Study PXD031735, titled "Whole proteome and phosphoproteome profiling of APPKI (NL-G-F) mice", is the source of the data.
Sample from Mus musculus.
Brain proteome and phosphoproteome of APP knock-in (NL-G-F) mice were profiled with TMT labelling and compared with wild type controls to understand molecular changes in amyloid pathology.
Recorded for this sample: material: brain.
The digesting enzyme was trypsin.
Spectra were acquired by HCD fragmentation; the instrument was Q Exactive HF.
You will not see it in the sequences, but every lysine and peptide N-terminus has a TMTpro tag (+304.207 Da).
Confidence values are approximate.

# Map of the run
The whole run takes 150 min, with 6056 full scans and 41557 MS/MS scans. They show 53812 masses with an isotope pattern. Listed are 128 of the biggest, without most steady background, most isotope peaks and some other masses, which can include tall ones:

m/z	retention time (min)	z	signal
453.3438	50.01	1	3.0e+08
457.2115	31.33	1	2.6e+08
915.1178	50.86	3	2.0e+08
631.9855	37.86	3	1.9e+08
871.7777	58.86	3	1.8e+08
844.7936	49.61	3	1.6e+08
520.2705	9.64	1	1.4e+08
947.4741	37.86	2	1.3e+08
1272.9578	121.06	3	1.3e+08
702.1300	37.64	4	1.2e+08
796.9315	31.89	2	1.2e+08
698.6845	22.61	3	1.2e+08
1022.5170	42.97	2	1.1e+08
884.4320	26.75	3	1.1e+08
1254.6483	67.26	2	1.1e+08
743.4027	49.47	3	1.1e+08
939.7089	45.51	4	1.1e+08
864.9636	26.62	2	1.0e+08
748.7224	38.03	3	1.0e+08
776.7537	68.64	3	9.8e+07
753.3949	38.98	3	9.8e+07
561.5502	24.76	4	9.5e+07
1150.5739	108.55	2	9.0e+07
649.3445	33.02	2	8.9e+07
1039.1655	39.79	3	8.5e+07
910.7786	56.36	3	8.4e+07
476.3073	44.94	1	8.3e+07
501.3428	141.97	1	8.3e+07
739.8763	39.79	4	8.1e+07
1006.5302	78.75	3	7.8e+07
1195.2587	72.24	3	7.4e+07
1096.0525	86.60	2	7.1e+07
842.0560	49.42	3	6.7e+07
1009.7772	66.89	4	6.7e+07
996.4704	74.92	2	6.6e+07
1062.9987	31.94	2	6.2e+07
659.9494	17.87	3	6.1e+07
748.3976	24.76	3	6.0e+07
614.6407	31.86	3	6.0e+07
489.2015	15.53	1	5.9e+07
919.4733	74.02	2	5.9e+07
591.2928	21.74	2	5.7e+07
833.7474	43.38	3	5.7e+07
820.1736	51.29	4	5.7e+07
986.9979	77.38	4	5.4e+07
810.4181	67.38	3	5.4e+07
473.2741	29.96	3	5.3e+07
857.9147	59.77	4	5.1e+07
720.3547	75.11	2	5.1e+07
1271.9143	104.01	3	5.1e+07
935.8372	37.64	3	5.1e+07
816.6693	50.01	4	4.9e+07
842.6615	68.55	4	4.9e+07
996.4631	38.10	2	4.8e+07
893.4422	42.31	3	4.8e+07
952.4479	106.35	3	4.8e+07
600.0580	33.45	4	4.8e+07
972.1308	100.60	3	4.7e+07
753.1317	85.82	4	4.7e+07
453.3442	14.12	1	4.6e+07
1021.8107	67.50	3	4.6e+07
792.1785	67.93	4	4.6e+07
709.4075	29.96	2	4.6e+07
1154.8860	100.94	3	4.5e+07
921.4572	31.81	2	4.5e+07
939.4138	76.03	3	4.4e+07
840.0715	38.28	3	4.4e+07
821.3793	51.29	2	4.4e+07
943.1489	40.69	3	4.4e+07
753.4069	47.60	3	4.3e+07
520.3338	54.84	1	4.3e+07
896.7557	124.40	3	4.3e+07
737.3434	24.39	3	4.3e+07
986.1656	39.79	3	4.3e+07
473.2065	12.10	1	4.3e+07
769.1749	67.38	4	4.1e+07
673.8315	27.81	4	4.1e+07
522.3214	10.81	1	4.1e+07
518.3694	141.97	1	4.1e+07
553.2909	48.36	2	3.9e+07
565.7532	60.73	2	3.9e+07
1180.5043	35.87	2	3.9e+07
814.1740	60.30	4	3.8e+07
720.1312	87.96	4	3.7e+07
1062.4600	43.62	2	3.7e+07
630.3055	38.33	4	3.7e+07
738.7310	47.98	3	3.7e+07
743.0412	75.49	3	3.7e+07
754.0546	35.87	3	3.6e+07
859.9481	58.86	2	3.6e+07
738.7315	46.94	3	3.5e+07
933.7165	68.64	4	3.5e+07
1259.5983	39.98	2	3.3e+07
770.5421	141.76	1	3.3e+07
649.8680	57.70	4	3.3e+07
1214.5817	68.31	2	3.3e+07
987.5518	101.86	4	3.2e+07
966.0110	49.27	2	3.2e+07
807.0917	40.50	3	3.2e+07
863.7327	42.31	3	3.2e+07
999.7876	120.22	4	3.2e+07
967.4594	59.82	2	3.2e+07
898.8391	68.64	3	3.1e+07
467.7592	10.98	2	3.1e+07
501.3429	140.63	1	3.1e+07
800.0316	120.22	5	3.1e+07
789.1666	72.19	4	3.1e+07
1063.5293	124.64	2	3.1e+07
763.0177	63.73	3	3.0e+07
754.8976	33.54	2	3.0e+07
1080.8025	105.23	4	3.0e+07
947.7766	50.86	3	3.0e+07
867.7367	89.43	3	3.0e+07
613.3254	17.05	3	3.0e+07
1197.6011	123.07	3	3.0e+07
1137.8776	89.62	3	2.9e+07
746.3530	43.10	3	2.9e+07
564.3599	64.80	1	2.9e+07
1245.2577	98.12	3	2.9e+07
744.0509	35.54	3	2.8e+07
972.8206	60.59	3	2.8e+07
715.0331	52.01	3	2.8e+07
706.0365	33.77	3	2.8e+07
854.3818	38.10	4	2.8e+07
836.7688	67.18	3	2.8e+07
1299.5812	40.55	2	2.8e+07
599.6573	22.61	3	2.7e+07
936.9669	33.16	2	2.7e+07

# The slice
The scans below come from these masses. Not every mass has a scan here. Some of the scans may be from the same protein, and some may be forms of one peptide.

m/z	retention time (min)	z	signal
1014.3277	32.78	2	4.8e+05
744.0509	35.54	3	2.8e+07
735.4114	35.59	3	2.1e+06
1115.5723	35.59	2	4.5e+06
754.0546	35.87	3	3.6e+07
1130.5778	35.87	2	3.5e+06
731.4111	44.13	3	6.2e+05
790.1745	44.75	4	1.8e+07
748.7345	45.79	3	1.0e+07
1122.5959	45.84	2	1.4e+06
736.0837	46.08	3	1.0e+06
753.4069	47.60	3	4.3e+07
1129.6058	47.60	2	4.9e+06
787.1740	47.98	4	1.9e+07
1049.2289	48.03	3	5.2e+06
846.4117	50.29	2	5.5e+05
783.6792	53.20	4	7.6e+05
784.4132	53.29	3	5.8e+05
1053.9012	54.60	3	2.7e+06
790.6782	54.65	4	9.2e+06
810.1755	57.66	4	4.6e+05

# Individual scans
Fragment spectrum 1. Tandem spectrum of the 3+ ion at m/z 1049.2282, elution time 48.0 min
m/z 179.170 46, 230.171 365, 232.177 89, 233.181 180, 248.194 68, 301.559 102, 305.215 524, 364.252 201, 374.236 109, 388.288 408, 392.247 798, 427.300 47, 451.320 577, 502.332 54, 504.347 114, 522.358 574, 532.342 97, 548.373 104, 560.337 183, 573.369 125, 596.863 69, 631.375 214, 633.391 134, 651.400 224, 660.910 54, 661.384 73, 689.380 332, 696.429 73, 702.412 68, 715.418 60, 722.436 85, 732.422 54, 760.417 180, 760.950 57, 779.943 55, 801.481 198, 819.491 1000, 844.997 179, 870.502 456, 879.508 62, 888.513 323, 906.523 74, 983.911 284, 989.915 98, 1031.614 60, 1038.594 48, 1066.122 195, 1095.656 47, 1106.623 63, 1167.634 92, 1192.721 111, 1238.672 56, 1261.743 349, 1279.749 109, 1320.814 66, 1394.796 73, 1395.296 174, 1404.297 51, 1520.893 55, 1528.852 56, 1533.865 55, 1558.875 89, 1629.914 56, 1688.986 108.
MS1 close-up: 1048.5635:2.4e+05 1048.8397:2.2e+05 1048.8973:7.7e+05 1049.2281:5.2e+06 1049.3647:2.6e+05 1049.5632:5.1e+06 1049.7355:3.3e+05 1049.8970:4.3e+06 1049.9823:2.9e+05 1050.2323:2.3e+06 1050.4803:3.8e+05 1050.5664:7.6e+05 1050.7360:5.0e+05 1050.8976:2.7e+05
Assignments: 451.320 = y1 +K, 522.358 = y2 +A, 651.400 = y3 +E, 722.436 = y4 +A, 819.491 = y5 +P, 392.247 = b1 +S, 560.337 = b3 +PA, 689.380 = b4 +E, 760.417 = b5 +A, 1192.721 = b6 +K, 596.863 = b6^2, 504.347 = y2-18, 633.391 = y3-18, 801.481 = y5-18, 888.513 = y6-98, 1320.814 = y7-98, 660.910 = y7-98^2, 696.429 = y8-98^2, 1520.893 = y9-98, 760.950 = y9-98^2, 1688.986 = y11-98, 844.997 = y11-98^2, 1261.743 = b7-98, 631.375 = b7-98^2, 715.418 = b9-98^2, 1558.875 = b10-98, 779.943 = b10-98^2, 1629.914 = b11-98, 1031.614 = b12-98^2, 364.252 = a1, 532.342 = a3, 661.384 = a4, 732.422 = a5, 305.215 = whole tag
Proposed peptides:
  SPAEAKS[Phospho]PAEAKS[Phospho]PAEAK, 0.99
Source protein: Neurofilament heavy polypeptide (Nefh, P19246)

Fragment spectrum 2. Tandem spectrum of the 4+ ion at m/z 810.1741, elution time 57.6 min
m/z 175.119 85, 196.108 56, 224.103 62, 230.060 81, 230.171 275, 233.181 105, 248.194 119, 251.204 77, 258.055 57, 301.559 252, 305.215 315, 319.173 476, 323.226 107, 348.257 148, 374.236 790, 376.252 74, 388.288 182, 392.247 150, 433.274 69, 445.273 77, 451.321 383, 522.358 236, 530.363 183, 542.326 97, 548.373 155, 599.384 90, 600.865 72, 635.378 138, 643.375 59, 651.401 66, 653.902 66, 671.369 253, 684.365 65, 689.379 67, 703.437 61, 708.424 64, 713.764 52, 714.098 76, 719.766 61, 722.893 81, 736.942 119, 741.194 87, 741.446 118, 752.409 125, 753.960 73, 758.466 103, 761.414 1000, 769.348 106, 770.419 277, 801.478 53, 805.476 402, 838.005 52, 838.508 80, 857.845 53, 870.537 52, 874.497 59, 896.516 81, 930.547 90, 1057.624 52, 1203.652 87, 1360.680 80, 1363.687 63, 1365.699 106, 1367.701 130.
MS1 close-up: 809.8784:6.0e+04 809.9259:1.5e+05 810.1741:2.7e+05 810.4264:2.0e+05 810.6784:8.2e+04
Assignments: 451.321 = y1 +K, 522.358 = y2 +A, 651.401 = y3 +E, 708.424 = y4 +G, 805.476 = y5 +P, 769.348 = b4, 874.497 = y6-98, 653.902 = y7-98^2, 703.437 = y8-98^2, 753.960 = y9-98^2, 838.005 = y11-98^2, 542.326 = b3-98, 671.369 = b4-98, 600.865 = b6-98^2, 684.365 = b7-98^2, 305.215 = whole tag, 838.508 = y11-98^2 13C
Proposed peptides:
  S[Phospho]PAEPKS[Phospho]PATVKS[Phospho]PGEAK, 0.99
Source protein: Neurofilament heavy polypeptide (Nefh, P19246)

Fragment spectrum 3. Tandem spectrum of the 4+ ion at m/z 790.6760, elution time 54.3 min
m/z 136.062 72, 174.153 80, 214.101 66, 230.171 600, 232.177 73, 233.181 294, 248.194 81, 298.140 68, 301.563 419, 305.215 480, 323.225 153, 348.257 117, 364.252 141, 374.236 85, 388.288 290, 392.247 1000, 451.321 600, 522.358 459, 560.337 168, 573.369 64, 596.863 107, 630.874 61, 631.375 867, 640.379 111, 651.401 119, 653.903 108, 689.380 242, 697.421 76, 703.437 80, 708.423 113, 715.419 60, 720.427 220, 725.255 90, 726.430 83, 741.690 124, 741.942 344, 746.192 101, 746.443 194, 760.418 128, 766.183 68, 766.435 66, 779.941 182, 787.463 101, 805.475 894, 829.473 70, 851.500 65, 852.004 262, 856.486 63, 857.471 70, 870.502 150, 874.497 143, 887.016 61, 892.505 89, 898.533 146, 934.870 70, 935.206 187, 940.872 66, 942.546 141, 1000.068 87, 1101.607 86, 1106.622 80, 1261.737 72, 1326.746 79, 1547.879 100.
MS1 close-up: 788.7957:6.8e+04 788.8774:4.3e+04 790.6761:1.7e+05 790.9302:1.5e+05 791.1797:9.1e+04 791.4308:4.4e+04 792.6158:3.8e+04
Assignments: 451.321 = y1 +K, 522.358 = y2 +A, 651.401 = y3 +E, 708.423 = y4 +G, 805.475 = y5 +P, 392.247 = b1 +S, 560.337 = b3 +PA, 689.380 = b4 +E, 760.418 = b5 +A, 596.863 = b6^2 +K, 787.463 = y5-18, 874.497 = y6-98, 653.903 = y7-98^2, 703.437 = y8-98^2, 852.004 = y11-98^2, 1261.737 = b7-98, 631.375 = b7-98^2, 715.419 = b9-98^2, 779.941 = b10-98^2, 829.473 = b11-98^2, 364.252 = a1, 766.183 = precursor-98^4, 298.140 = int PAE, 305.215 = whole tag, 766.435 = precursor-98^4 13C
Proposed peptides:
  SPAEAKS[Phospho]PAEVKS[Phospho]PGEAK, 0.99
Source protein: Neurofilament heavy polypeptide (Nefh, P19246)

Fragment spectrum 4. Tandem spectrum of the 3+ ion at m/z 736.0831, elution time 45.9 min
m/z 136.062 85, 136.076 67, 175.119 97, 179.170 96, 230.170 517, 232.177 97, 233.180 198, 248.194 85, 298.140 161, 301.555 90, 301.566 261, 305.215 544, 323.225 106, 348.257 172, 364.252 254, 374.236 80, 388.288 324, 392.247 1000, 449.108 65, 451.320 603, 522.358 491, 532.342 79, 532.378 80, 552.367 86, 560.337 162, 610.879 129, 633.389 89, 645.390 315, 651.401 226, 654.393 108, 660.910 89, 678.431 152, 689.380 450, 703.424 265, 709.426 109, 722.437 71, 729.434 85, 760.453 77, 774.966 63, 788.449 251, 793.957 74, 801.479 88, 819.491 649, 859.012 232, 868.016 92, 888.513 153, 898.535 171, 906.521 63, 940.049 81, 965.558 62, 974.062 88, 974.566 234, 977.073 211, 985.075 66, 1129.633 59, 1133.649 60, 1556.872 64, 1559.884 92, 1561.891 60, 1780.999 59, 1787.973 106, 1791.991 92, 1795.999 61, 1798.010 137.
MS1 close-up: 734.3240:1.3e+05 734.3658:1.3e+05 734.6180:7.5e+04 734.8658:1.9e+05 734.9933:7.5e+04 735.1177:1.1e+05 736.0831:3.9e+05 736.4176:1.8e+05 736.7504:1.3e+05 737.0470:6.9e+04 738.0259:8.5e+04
Assignments: 451.320 = y1 +K, 522.358 = y2 +A, 651.401 = y3 +E, 722.437 = y4 +A, 819.491 = y5 +P, 392.247 = b1 +S, 560.337 = b3 +PA, 689.380 = b4 +E, 788.449 = b5 +V, 610.879 = b6^2 +K, 633.389 = y3-18, 801.479 = y5-18, 888.513 = y6-98, 660.910 = y7-98^2, 774.966 = y9-98^2, 859.012 = y11-98^2, 645.390 = b7-98^2, 729.434 = b9-98^2, 793.957 = b10-98^2, 364.252 = a1, 532.342 = a3, 760.453 = a5, 703.424 = precursor-98^3, 298.140 = int PAE, 532.378 = int VK, 305.215 = whole tag
Proposed peptides:
  SPAEVKS[Phospho]PAEAK, 0.99
Source protein: Neurofilament heavy polypeptide (Nefh, P19246)

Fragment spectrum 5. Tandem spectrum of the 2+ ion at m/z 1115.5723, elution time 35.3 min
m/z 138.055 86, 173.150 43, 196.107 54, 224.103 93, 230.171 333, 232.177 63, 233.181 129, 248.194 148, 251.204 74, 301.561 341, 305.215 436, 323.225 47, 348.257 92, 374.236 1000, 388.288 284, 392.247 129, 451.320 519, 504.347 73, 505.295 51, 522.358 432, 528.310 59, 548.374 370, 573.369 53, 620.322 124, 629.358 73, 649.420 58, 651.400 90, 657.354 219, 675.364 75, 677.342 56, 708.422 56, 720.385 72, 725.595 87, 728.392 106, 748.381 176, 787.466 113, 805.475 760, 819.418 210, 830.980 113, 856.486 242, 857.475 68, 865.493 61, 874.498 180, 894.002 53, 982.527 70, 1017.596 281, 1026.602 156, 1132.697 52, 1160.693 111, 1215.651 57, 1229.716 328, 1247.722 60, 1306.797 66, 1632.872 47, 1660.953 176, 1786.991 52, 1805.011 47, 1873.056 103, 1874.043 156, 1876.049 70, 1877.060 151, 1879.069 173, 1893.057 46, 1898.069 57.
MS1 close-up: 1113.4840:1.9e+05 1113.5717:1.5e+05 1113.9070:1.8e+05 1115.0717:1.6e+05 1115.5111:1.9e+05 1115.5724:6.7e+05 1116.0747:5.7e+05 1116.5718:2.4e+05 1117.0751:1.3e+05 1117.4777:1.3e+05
Assignments: 451.320 = y1 +K, 522.358 = y2 +A, 651.400 = y3 +E, 708.422 = y4 +G, 805.475 = y5 +P, 504.347 = y2-18, 787.466 = y5-18, 874.498 = y6-98, 1306.797 = y7-98, 1660.953 = y11-98, 830.980 = y11-98^2, 528.310 = b3-98, 657.354 = b4-98, 728.392 = b5-98, 1160.693 = b6-98, 305.215 = whole tag
Proposed peptides:
  S[Phospho]PGEAKS[Phospho]PGEAK, 0.99
Source protein: Neurofilament heavy polypeptide (Nefh, P19246)

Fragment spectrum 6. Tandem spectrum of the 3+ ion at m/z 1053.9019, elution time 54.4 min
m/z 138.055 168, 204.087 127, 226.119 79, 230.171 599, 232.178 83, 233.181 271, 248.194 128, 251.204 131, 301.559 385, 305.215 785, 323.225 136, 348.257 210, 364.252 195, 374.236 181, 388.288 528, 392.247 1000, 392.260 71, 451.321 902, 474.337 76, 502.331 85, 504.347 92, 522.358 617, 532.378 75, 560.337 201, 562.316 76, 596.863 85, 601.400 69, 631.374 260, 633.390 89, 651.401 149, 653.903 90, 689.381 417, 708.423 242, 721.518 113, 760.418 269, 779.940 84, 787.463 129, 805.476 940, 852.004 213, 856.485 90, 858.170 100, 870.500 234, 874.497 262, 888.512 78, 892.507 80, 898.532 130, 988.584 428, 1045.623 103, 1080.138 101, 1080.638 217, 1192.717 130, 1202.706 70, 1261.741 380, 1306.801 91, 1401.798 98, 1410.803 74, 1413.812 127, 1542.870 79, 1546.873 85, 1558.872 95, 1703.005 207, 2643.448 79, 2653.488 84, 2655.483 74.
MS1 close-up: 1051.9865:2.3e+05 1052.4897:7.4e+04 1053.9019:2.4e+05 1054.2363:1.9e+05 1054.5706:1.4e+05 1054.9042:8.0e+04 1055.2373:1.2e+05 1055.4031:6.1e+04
Same neutral mass as scan 3, at another charge and at about the same time. Recurring here: that scan's b4, b5, b6^2, y1, y2, y3, y4 and y5.
Assignments: 451.321 = y1 +K, 522.358 = y2 +A, 651.401 = y3 +E, 708.423 = y4 +G, 805.476 = y5 +P, 392.247 = b1 +S, 560.337 = b3 +PA, 689.381 = b4 +E, 760.418 = b5 +A, 1192.717 = b6 +K, 596.863 = b6^2, 504.347 = y2-18, 633.390 = y3-18, 787.463 = y5-18, 874.497 = y6-98, 1306.801 = y7-98, 653.903 = y7-98^2, 1703.005 = y11-98, 852.004 = y11-98^2, 1261.741 = b7-98, 631.374 = b7-98^2, 1558.872 = b10-98, 779.940 = b10-98^2, 1045.623 = b12-98^2, 364.252 = a1, 532.378 = int VK, 305.215 = whole tag
Proposed peptides:
  SPAEAKS[Phospho]PAEVKS[Phospho]PGEAK, 0.99
Source protein: Neurofilament heavy polypeptide (Nefh, P19246)

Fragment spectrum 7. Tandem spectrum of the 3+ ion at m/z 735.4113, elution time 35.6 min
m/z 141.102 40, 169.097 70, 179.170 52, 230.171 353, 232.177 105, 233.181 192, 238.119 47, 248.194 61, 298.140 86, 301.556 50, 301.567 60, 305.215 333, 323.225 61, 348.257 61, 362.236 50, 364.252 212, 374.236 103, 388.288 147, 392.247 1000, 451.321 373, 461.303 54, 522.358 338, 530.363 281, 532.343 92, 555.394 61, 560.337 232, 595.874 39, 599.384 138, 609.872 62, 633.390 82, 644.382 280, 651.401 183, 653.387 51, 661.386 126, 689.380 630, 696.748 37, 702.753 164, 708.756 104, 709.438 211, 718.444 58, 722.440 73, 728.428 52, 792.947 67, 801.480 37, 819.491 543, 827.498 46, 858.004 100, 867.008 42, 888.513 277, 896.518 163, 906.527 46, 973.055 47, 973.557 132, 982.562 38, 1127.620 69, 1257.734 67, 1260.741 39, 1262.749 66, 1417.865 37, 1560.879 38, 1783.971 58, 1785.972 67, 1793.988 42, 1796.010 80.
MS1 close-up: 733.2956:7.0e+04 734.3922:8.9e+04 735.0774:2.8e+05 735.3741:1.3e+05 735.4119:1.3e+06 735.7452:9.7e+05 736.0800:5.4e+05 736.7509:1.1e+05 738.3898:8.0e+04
Assignments: 451.321 = y1 +K, 522.358 = y2 +A, 651.401 = y3 +E, 722.440 = y4 +A, 819.491 = y5 +P, 392.247 = b1 +S, 560.337 = b3 +PA, 689.380 = b4 +E, 609.872 = b6^2 +PK, 633.390 = y3-18, 801.480 = y5-18, 888.513 = y6-98, 1417.865 = y8-98, 709.438 = y8-98^2, 858.004 = y11-98^2, 644.382 = b7-98^2, 728.428 = b9-98^2, 792.947 = b10-98^2, 364.252 = a1, 461.303 = a2, 532.343 = a3, 661.386 = a4, 702.753 = precursor-98^3, 141.102 = int PA-28, 169.097 = int PA, 298.140 = int PAE, 530.363 = int PK, 827.498 = int PAEPK, 305.215 = whole tag
Proposed peptides:
  SPAEPKS[Phospho]PAEAK, 0.99
Source protein: Neurofilament heavy polypeptide (Nefh, P19246)

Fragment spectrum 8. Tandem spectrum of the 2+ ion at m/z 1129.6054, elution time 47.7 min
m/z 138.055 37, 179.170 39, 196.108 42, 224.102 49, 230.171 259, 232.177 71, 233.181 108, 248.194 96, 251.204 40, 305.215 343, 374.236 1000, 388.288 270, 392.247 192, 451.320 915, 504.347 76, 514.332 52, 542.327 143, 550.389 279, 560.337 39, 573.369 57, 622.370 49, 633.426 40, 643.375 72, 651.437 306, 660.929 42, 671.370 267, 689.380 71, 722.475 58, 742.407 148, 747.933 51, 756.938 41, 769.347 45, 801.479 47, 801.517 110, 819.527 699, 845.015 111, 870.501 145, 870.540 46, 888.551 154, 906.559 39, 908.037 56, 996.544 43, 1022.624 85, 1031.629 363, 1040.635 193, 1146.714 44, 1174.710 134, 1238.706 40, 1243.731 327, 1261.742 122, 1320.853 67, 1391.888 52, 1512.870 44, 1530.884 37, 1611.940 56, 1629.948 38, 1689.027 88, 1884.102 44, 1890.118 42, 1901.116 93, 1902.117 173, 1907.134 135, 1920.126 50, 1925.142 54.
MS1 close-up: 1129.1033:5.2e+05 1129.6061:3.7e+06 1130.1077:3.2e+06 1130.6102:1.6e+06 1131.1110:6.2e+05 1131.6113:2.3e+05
Assignments: 451.320 = y1 +K, 550.389 = y2 +V, 651.437 = y3 +T, 722.475 = y4 +A, 819.527 = y5 +P, 769.347 = b4, 633.426 = y3-18, 801.517 = y5-18, 888.551 = y6-98, 1320.853 = y7-98, 660.929 = y7-98^2, 1391.888 = y8-98, 1689.027 = y11-98, 845.015 = y11-98^2, 542.327 = b3-98, 671.370 = b4-98, 742.407 = b5-98, 1174.710 = b6-98, 504.347 = int AK, 801.479 = int PAEAK, 305.215 = whole tag
Proposed peptides:
  S[Phospho]PAEAKS[Phospho]PATVK, 0.99
Source protein: Neurofilament heavy polypeptide (Nefh, P19246)

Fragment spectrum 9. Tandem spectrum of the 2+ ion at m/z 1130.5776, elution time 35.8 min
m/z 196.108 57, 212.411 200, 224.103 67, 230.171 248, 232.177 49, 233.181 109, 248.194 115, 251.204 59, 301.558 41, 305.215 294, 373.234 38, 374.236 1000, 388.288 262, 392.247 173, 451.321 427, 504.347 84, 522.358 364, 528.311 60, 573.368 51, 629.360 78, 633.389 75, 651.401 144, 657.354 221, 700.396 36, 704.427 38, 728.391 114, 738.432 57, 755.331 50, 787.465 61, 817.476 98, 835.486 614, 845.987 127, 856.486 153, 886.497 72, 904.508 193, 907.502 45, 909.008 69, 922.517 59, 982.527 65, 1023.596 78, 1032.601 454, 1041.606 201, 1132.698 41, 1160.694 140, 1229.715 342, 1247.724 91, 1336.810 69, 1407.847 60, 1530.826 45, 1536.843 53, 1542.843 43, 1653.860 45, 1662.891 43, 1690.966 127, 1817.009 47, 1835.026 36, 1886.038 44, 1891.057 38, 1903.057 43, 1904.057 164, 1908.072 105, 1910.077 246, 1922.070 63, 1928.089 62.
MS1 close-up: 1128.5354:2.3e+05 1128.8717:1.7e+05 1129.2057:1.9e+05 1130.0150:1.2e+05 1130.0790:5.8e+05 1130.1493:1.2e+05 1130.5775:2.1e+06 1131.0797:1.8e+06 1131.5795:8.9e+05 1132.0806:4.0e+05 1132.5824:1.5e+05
Assignments: 451.321 = y1 +K, 522.358 = y2 +A, 651.401 = y3 +E, 738.432 = y4 +S, 835.486 = y5 +P, 755.331 = b4, 504.347 = y2-18, 633.389 = y3-18, 817.476 = y5-18, 904.508 = y6-98, 1336.810 = y7-98, 1407.847 = y8-98, 704.427 = y8-98^2, 1690.966 = y11-98, 845.987 = y11-98^2, 528.311 = b3-98, 657.354 = b4-98, 728.391 = b5-98, 1160.694 = b6-98, 787.465 = int PGEAK, 305.215 = whole tag
Proposed peptides:
  S[Phospho]PGEAKS[Phospho]PSEAK, 0.98
Source protein: Neurofilament heavy polypeptide (Nefh, P19246)

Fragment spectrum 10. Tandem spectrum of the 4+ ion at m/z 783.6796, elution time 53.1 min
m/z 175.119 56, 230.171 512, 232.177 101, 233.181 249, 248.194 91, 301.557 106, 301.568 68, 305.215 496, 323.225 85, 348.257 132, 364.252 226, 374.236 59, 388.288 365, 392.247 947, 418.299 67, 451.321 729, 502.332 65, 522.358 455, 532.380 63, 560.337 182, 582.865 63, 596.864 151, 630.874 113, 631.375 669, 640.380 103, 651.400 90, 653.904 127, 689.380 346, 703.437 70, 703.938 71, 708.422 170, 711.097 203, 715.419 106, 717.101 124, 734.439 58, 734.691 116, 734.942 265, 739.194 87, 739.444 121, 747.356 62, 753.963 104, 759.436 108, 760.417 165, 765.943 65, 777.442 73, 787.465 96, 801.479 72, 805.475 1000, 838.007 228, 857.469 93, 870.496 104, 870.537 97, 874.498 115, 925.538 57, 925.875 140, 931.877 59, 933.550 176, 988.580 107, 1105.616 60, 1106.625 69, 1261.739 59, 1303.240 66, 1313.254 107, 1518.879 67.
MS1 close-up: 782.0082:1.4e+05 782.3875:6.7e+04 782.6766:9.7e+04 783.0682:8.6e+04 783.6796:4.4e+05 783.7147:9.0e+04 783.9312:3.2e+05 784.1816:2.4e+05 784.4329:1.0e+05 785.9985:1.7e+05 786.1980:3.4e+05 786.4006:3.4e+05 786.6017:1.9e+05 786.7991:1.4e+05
Assignments: 451.321 = y1 +K, 522.358 = y2 +A, 651.400 = y3 +E, 708.422 = y4 +G, 805.475 = y5 +P, 392.247 = b1 +S, 560.337 = b3 +PA, 689.380 = b4 +E, 760.417 = b5 +A, 596.864 = b6^2 +K, 787.465 = y5-18, 874.498 = y6-98, 653.904 = y7-98^2, 703.437 = y8-98^2, 753.963 = y9-98^2, 838.007 = y11-98^2, 1261.739 = b7-98, 631.375 = b7-98^2, 715.419 = b9-98^2, 765.943 = b10-98^2, 364.252 = a1, 532.380 = int VK, 801.479 = int PAEAK, 305.215 = whole tag, 703.938 = y8-98^2 13C
Proposed peptides:
  SPAEAKS[Phospho]PATVKS[Phospho]PGEAK, 0.99
Source protein: Neurofilament heavy polypeptide (Nefh, P19246)

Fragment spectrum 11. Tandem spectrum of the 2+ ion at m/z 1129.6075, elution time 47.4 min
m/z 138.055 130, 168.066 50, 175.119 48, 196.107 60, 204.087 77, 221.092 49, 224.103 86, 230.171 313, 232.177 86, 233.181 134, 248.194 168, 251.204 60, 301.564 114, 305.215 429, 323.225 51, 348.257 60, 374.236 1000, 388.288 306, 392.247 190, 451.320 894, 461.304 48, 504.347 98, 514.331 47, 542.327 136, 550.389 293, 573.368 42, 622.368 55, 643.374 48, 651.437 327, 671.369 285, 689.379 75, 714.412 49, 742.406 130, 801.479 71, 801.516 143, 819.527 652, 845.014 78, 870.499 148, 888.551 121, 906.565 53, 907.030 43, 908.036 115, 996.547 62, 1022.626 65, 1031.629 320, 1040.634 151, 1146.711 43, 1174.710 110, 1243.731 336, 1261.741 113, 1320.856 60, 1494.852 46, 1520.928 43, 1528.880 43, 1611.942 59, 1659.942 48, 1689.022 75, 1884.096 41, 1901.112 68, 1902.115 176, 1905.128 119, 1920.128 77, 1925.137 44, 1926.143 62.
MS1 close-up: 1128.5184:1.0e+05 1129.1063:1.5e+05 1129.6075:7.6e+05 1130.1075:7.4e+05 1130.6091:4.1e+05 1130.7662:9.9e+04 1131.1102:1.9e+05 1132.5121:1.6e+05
Same precursor as scan 8 and at about the same time. The peaks in common include that scan's y1, y2, y3 and y5.
Assignments: 451.320 = y1 +K, 550.389 = y2 +V, 651.437 = y3 +T, 819.527 = y5 +PA, 801.516 = y5-18, 888.551 = y6-98, 1320.856 = y7-98, 1520.928 = y9-98, 1689.022 = y11-98, 845.014 = y11-98^2, 542.327 = b3-98, 671.369 = b4-98, 742.406 = b5-98, 1174.710 = b6-98, 801.479 = int PAEAK, 305.215 = whole tag
Proposed peptides:
  S[Phospho]PAEAKS[Phospho]PATVK, 0.99
Source protein: Neurofilament heavy polypeptide (Nefh, P19246)

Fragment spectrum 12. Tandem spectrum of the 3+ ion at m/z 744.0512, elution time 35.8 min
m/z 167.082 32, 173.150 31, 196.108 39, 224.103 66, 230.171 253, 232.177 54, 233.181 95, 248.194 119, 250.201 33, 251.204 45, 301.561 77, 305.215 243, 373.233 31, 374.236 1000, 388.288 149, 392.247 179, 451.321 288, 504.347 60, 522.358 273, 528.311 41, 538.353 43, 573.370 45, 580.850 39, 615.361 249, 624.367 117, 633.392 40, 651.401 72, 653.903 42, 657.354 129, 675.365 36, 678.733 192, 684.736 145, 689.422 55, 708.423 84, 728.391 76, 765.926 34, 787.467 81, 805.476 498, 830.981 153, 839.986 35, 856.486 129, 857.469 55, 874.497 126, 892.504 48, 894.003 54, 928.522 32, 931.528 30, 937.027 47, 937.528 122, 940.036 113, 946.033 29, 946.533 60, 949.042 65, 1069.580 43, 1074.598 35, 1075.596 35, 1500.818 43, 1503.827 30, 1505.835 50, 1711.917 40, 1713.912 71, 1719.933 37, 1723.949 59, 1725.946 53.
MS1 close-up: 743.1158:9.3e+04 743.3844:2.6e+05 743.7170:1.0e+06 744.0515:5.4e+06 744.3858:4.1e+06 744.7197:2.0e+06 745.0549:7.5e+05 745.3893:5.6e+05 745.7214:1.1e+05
The same neutral mass as scan 5, at another charge and at about the same time. The peaks in common include that scan's y1, y2, y3, y4 and y5.
Assignments: 451.321 = y1 +K, 522.358 = y2 +A, 651.401 = y3 +E, 708.423 = y4 +G, 805.476 = y5 +P, 504.347 = y2-18, 633.392 = y3-18, 787.467 = y5-18, 874.497 = y6-98, 653.903 = y7-98^2, 689.422 = y8-98^2, 830.981 = y11-98^2, 528.311 = b3-98, 657.354 = b4-98, 728.391 = b5-98, 580.850 = b6-98^2, 305.215 = whole tag
Proposed peptides:
  S[Phospho]PGEAKS[Phospho]PGEAK, 0.99
Source protein: Neurofilament heavy polypeptide (Nefh, P19246)

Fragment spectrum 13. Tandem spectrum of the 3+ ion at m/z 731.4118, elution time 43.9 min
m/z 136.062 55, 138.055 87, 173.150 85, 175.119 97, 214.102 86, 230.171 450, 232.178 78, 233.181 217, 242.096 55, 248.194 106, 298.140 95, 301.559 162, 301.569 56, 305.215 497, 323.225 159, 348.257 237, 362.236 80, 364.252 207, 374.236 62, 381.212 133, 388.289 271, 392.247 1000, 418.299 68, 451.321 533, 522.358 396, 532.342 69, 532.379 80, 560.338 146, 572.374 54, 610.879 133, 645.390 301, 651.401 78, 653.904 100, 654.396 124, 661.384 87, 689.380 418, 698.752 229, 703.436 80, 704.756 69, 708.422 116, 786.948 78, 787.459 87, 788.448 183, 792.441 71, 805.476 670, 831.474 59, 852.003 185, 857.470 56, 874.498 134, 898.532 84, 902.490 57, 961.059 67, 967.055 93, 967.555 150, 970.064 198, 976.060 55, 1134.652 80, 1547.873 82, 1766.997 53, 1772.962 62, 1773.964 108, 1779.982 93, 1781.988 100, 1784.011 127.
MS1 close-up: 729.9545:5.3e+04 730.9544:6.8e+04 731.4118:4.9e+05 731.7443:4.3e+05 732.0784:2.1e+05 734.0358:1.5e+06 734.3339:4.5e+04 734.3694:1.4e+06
Compared with scan 3, this peptide measures about 967.46 Da lighter. The peaks in common include scan 3's b1, b3, b4, y1, y2, y3, y4 and y5.
Assignments: 451.321 = y1 +K, 522.358 = y2 +A, 651.401 = y3 +E, 708.422 = y4 +G, 805.476 = y5 +P, 392.247 = b1 +S, 560.338 = b3 +PA, 689.380 = b4 +E, 788.448 = b5 +V, 610.879 = b6^2 +K, 787.459 = y5-18, 874.498 = y6-98, 653.904 = y7-98^2, 703.436 = y8-98^2, 852.003 = y11-98^2, 645.390 = b7-98^2, 786.948 = b10-98^2, 364.252 = a1, 532.342 = a3, 661.384 = a4, 698.752 = precursor-98^3, 298.140 = int PAE, 532.379 = int VK, 305.215 = whole tag
Proposed peptides:
  SPAEVKS[Phospho]PGEAK, 0.99
Source protein: Neurofilament heavy polypeptide (Nefh, P19246)

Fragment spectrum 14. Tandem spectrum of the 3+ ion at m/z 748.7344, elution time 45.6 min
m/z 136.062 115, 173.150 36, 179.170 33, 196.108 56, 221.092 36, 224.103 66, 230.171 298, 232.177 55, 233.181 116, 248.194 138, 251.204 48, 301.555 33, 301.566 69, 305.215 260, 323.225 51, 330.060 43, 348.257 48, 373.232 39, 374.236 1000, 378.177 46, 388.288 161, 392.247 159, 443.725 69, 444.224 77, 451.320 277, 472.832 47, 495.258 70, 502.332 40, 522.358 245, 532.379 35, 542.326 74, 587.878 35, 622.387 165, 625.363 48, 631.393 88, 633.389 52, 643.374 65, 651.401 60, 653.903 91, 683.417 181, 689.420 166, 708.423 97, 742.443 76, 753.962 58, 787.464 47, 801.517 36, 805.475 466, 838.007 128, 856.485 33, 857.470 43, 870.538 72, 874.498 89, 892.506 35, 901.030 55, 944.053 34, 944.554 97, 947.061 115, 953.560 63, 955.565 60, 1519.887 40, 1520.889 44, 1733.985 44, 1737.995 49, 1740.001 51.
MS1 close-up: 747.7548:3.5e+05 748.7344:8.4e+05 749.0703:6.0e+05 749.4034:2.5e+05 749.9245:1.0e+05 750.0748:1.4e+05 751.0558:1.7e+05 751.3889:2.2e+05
Relative to scan 10, this peptide measures about 887.51 Da lighter. Shared peaks include scan 10's y1, y2, y3, y4 and y5.
Assignments: 451.320 = y1 +K, 522.358 = y2 +A, 651.401 = y3 +E, 708.423 = y4 +G, 805.475 = y5 +P, 633.389 = y3-18, 787.464 = y5-18, 874.498 = y6-98, 653.903 = y7-98^2, 753.962 = y9-98^2, 838.007 = y11-98^2, 542.326 = b3-98, 643.374 = b4-98, 742.443 = b5-98, 587.878 = b6-98^2, 444.224 = a1, 801.517 = int PATVK, 305.215 = whole tag
Proposed peptides:
  S[Phospho]PATVKS[Phospho]PGEAK, 0.99
Source protein: Neurofilament heavy polypeptide (Nefh, P19246)

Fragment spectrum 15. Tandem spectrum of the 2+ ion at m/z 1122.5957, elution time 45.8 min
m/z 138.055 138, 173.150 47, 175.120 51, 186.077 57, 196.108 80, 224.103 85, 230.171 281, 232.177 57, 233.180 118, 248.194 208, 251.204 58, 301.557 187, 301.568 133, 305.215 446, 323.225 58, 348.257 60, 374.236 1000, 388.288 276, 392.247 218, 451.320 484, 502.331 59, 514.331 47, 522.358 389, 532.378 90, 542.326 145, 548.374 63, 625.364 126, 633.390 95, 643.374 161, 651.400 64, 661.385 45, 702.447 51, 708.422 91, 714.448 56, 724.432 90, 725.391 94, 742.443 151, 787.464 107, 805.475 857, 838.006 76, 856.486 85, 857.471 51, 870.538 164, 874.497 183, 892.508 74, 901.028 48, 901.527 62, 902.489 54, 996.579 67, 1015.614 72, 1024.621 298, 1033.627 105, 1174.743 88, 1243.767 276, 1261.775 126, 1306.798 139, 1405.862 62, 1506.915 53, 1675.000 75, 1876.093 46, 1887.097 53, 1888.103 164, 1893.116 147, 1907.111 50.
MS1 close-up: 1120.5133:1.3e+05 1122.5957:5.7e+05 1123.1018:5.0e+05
The same neutral mass as scan 14, at another charge and at about the same time. Shared peaks include that scan's y1, y2, y3, y4 and y5.
Assignments: 451.320 = y1 +K, 522.358 = y2 +A, 651.400 = y3 +E, 708.422 = y4 +G, 805.475 = y5 +P, 633.390 = y3-18, 787.464 = y5-18, 874.497 = y6-98, 1306.798 = y7-98, 1405.862 = y8-98, 1506.915 = y9-98, 1675.000 = y11-98, 838.006 = y11-98^2, 542.326 = b3-98, 643.374 = b4-98, 742.443 = b5-98, 1174.743 = b6-98, 305.215 = whole tag
Proposed peptides:
  S[Phospho]PATVKS[Phospho]PGEAK, 0.99
Source protein: Neurofilament heavy polypeptide (Nefh, P19246)

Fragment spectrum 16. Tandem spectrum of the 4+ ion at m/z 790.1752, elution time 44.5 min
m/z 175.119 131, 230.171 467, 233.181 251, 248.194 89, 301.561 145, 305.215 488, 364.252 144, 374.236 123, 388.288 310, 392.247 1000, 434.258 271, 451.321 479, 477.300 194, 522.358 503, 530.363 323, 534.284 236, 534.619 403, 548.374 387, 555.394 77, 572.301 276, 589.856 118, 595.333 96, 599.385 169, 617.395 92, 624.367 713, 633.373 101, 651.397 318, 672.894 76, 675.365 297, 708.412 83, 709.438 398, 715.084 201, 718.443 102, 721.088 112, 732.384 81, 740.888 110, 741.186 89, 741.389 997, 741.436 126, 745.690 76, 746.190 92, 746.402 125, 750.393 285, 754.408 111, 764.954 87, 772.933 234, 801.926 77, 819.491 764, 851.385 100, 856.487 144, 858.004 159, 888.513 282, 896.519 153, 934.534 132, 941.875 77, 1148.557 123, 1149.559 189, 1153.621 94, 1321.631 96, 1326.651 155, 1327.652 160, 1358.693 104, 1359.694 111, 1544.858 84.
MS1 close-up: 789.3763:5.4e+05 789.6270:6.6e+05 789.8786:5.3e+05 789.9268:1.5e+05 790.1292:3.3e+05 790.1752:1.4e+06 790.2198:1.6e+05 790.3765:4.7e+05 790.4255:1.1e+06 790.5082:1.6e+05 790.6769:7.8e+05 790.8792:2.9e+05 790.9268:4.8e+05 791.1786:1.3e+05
Against scan 7, the neutral mass is about 953.46 Da heavier. Recurring here: that scan's b1, y1, y2, y3 and y5.
Assignments: 451.321 = y1 +K, 522.358 = y2 +A, 651.397 = y3 +E, 819.491 = y5 +PA, 392.247 = b1 +S, 675.365 = b4 +PGE, 746.402 = b5 +A, 589.856 = b6^2 +K, 888.513 = y6-98, 709.438 = y8-98^2, 858.004 = y11-98^2, 624.367 = b7-98^2, 672.894 = b8-98^2, 708.412 = b9-98^2, 1544.858 = b10-98, 772.933 = b10-98^2, 364.252 = a1, 305.215 = whole tag
Proposed peptides:
  SPGEAKS[Phospho]PAEPKS[Phospho]PAEAK, 0.99
Source protein: Neurofilament heavy polypeptide (Nefh, P19246)

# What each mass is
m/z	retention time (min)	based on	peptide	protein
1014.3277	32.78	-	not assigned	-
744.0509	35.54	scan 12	S[Phospho]PGEAKS[Phospho]PGEAK	Nefh
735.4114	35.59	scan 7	SPAEPKS[Phospho]PAEAK	Nefh
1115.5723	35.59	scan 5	S[Phospho]PGEAKS[Phospho]PGEAK	Nefh
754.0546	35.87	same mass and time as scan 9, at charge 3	S[Phospho]PGEAKS[Phospho]PSEAK	Nefh
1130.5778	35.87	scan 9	S[Phospho]PGEAKS[Phospho]PSEAK	Nefh
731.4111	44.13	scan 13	SPAEVKS[Phospho]PGEAK	Nefh
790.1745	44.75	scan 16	SPGEAKS[Phospho]PAEPKS[Phospho]PAEAK	Nefh
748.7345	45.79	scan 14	S[Phospho]PATVKS[Phospho]PGEAK	Nefh
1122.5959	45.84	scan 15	S[Phospho]PATVKS[Phospho]PGEAK	Nefh
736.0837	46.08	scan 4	SPAEVKS[Phospho]PAEAK	Nefh
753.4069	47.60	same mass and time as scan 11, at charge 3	S[Phospho]PAEAKS[Phospho]PATVK	Nefh
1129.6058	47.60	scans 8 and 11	S[Phospho]PAEAKS[Phospho]PATVK	Nefh
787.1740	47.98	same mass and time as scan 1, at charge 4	SPAEAKS[Phospho]PAEAKS[Phospho]PAEAK	Nefh
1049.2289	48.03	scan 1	SPAEAKS[Phospho]PAEAKS[Phospho]PAEAK	Nefh
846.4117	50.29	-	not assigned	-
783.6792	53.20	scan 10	SPAEAKS[Phospho]PATVKS[Phospho]PGEAK	Nefh
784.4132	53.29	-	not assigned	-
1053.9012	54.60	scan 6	SPAEAKS[Phospho]PAEVKS[Phospho]PGEAK	Nefh
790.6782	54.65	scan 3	SPAEAKS[Phospho]PAEVKS[Phospho]PGEAK	Nefh
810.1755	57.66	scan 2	S[Phospho]PAEPKS[Phospho]PATVKS[Phospho]PGEAK	Nefh

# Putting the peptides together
- Scans 1, 2, 3, 4, 5, 6, 7, 8, 9, 10, 11, 12, 13, 14, 15 and 16: 12 peptides of Neurofilament heavy polypeptide (Nefh, P19246). These scans cover residues 523-534, 565-618, 631-648 and 667-708 of its 1090 residues.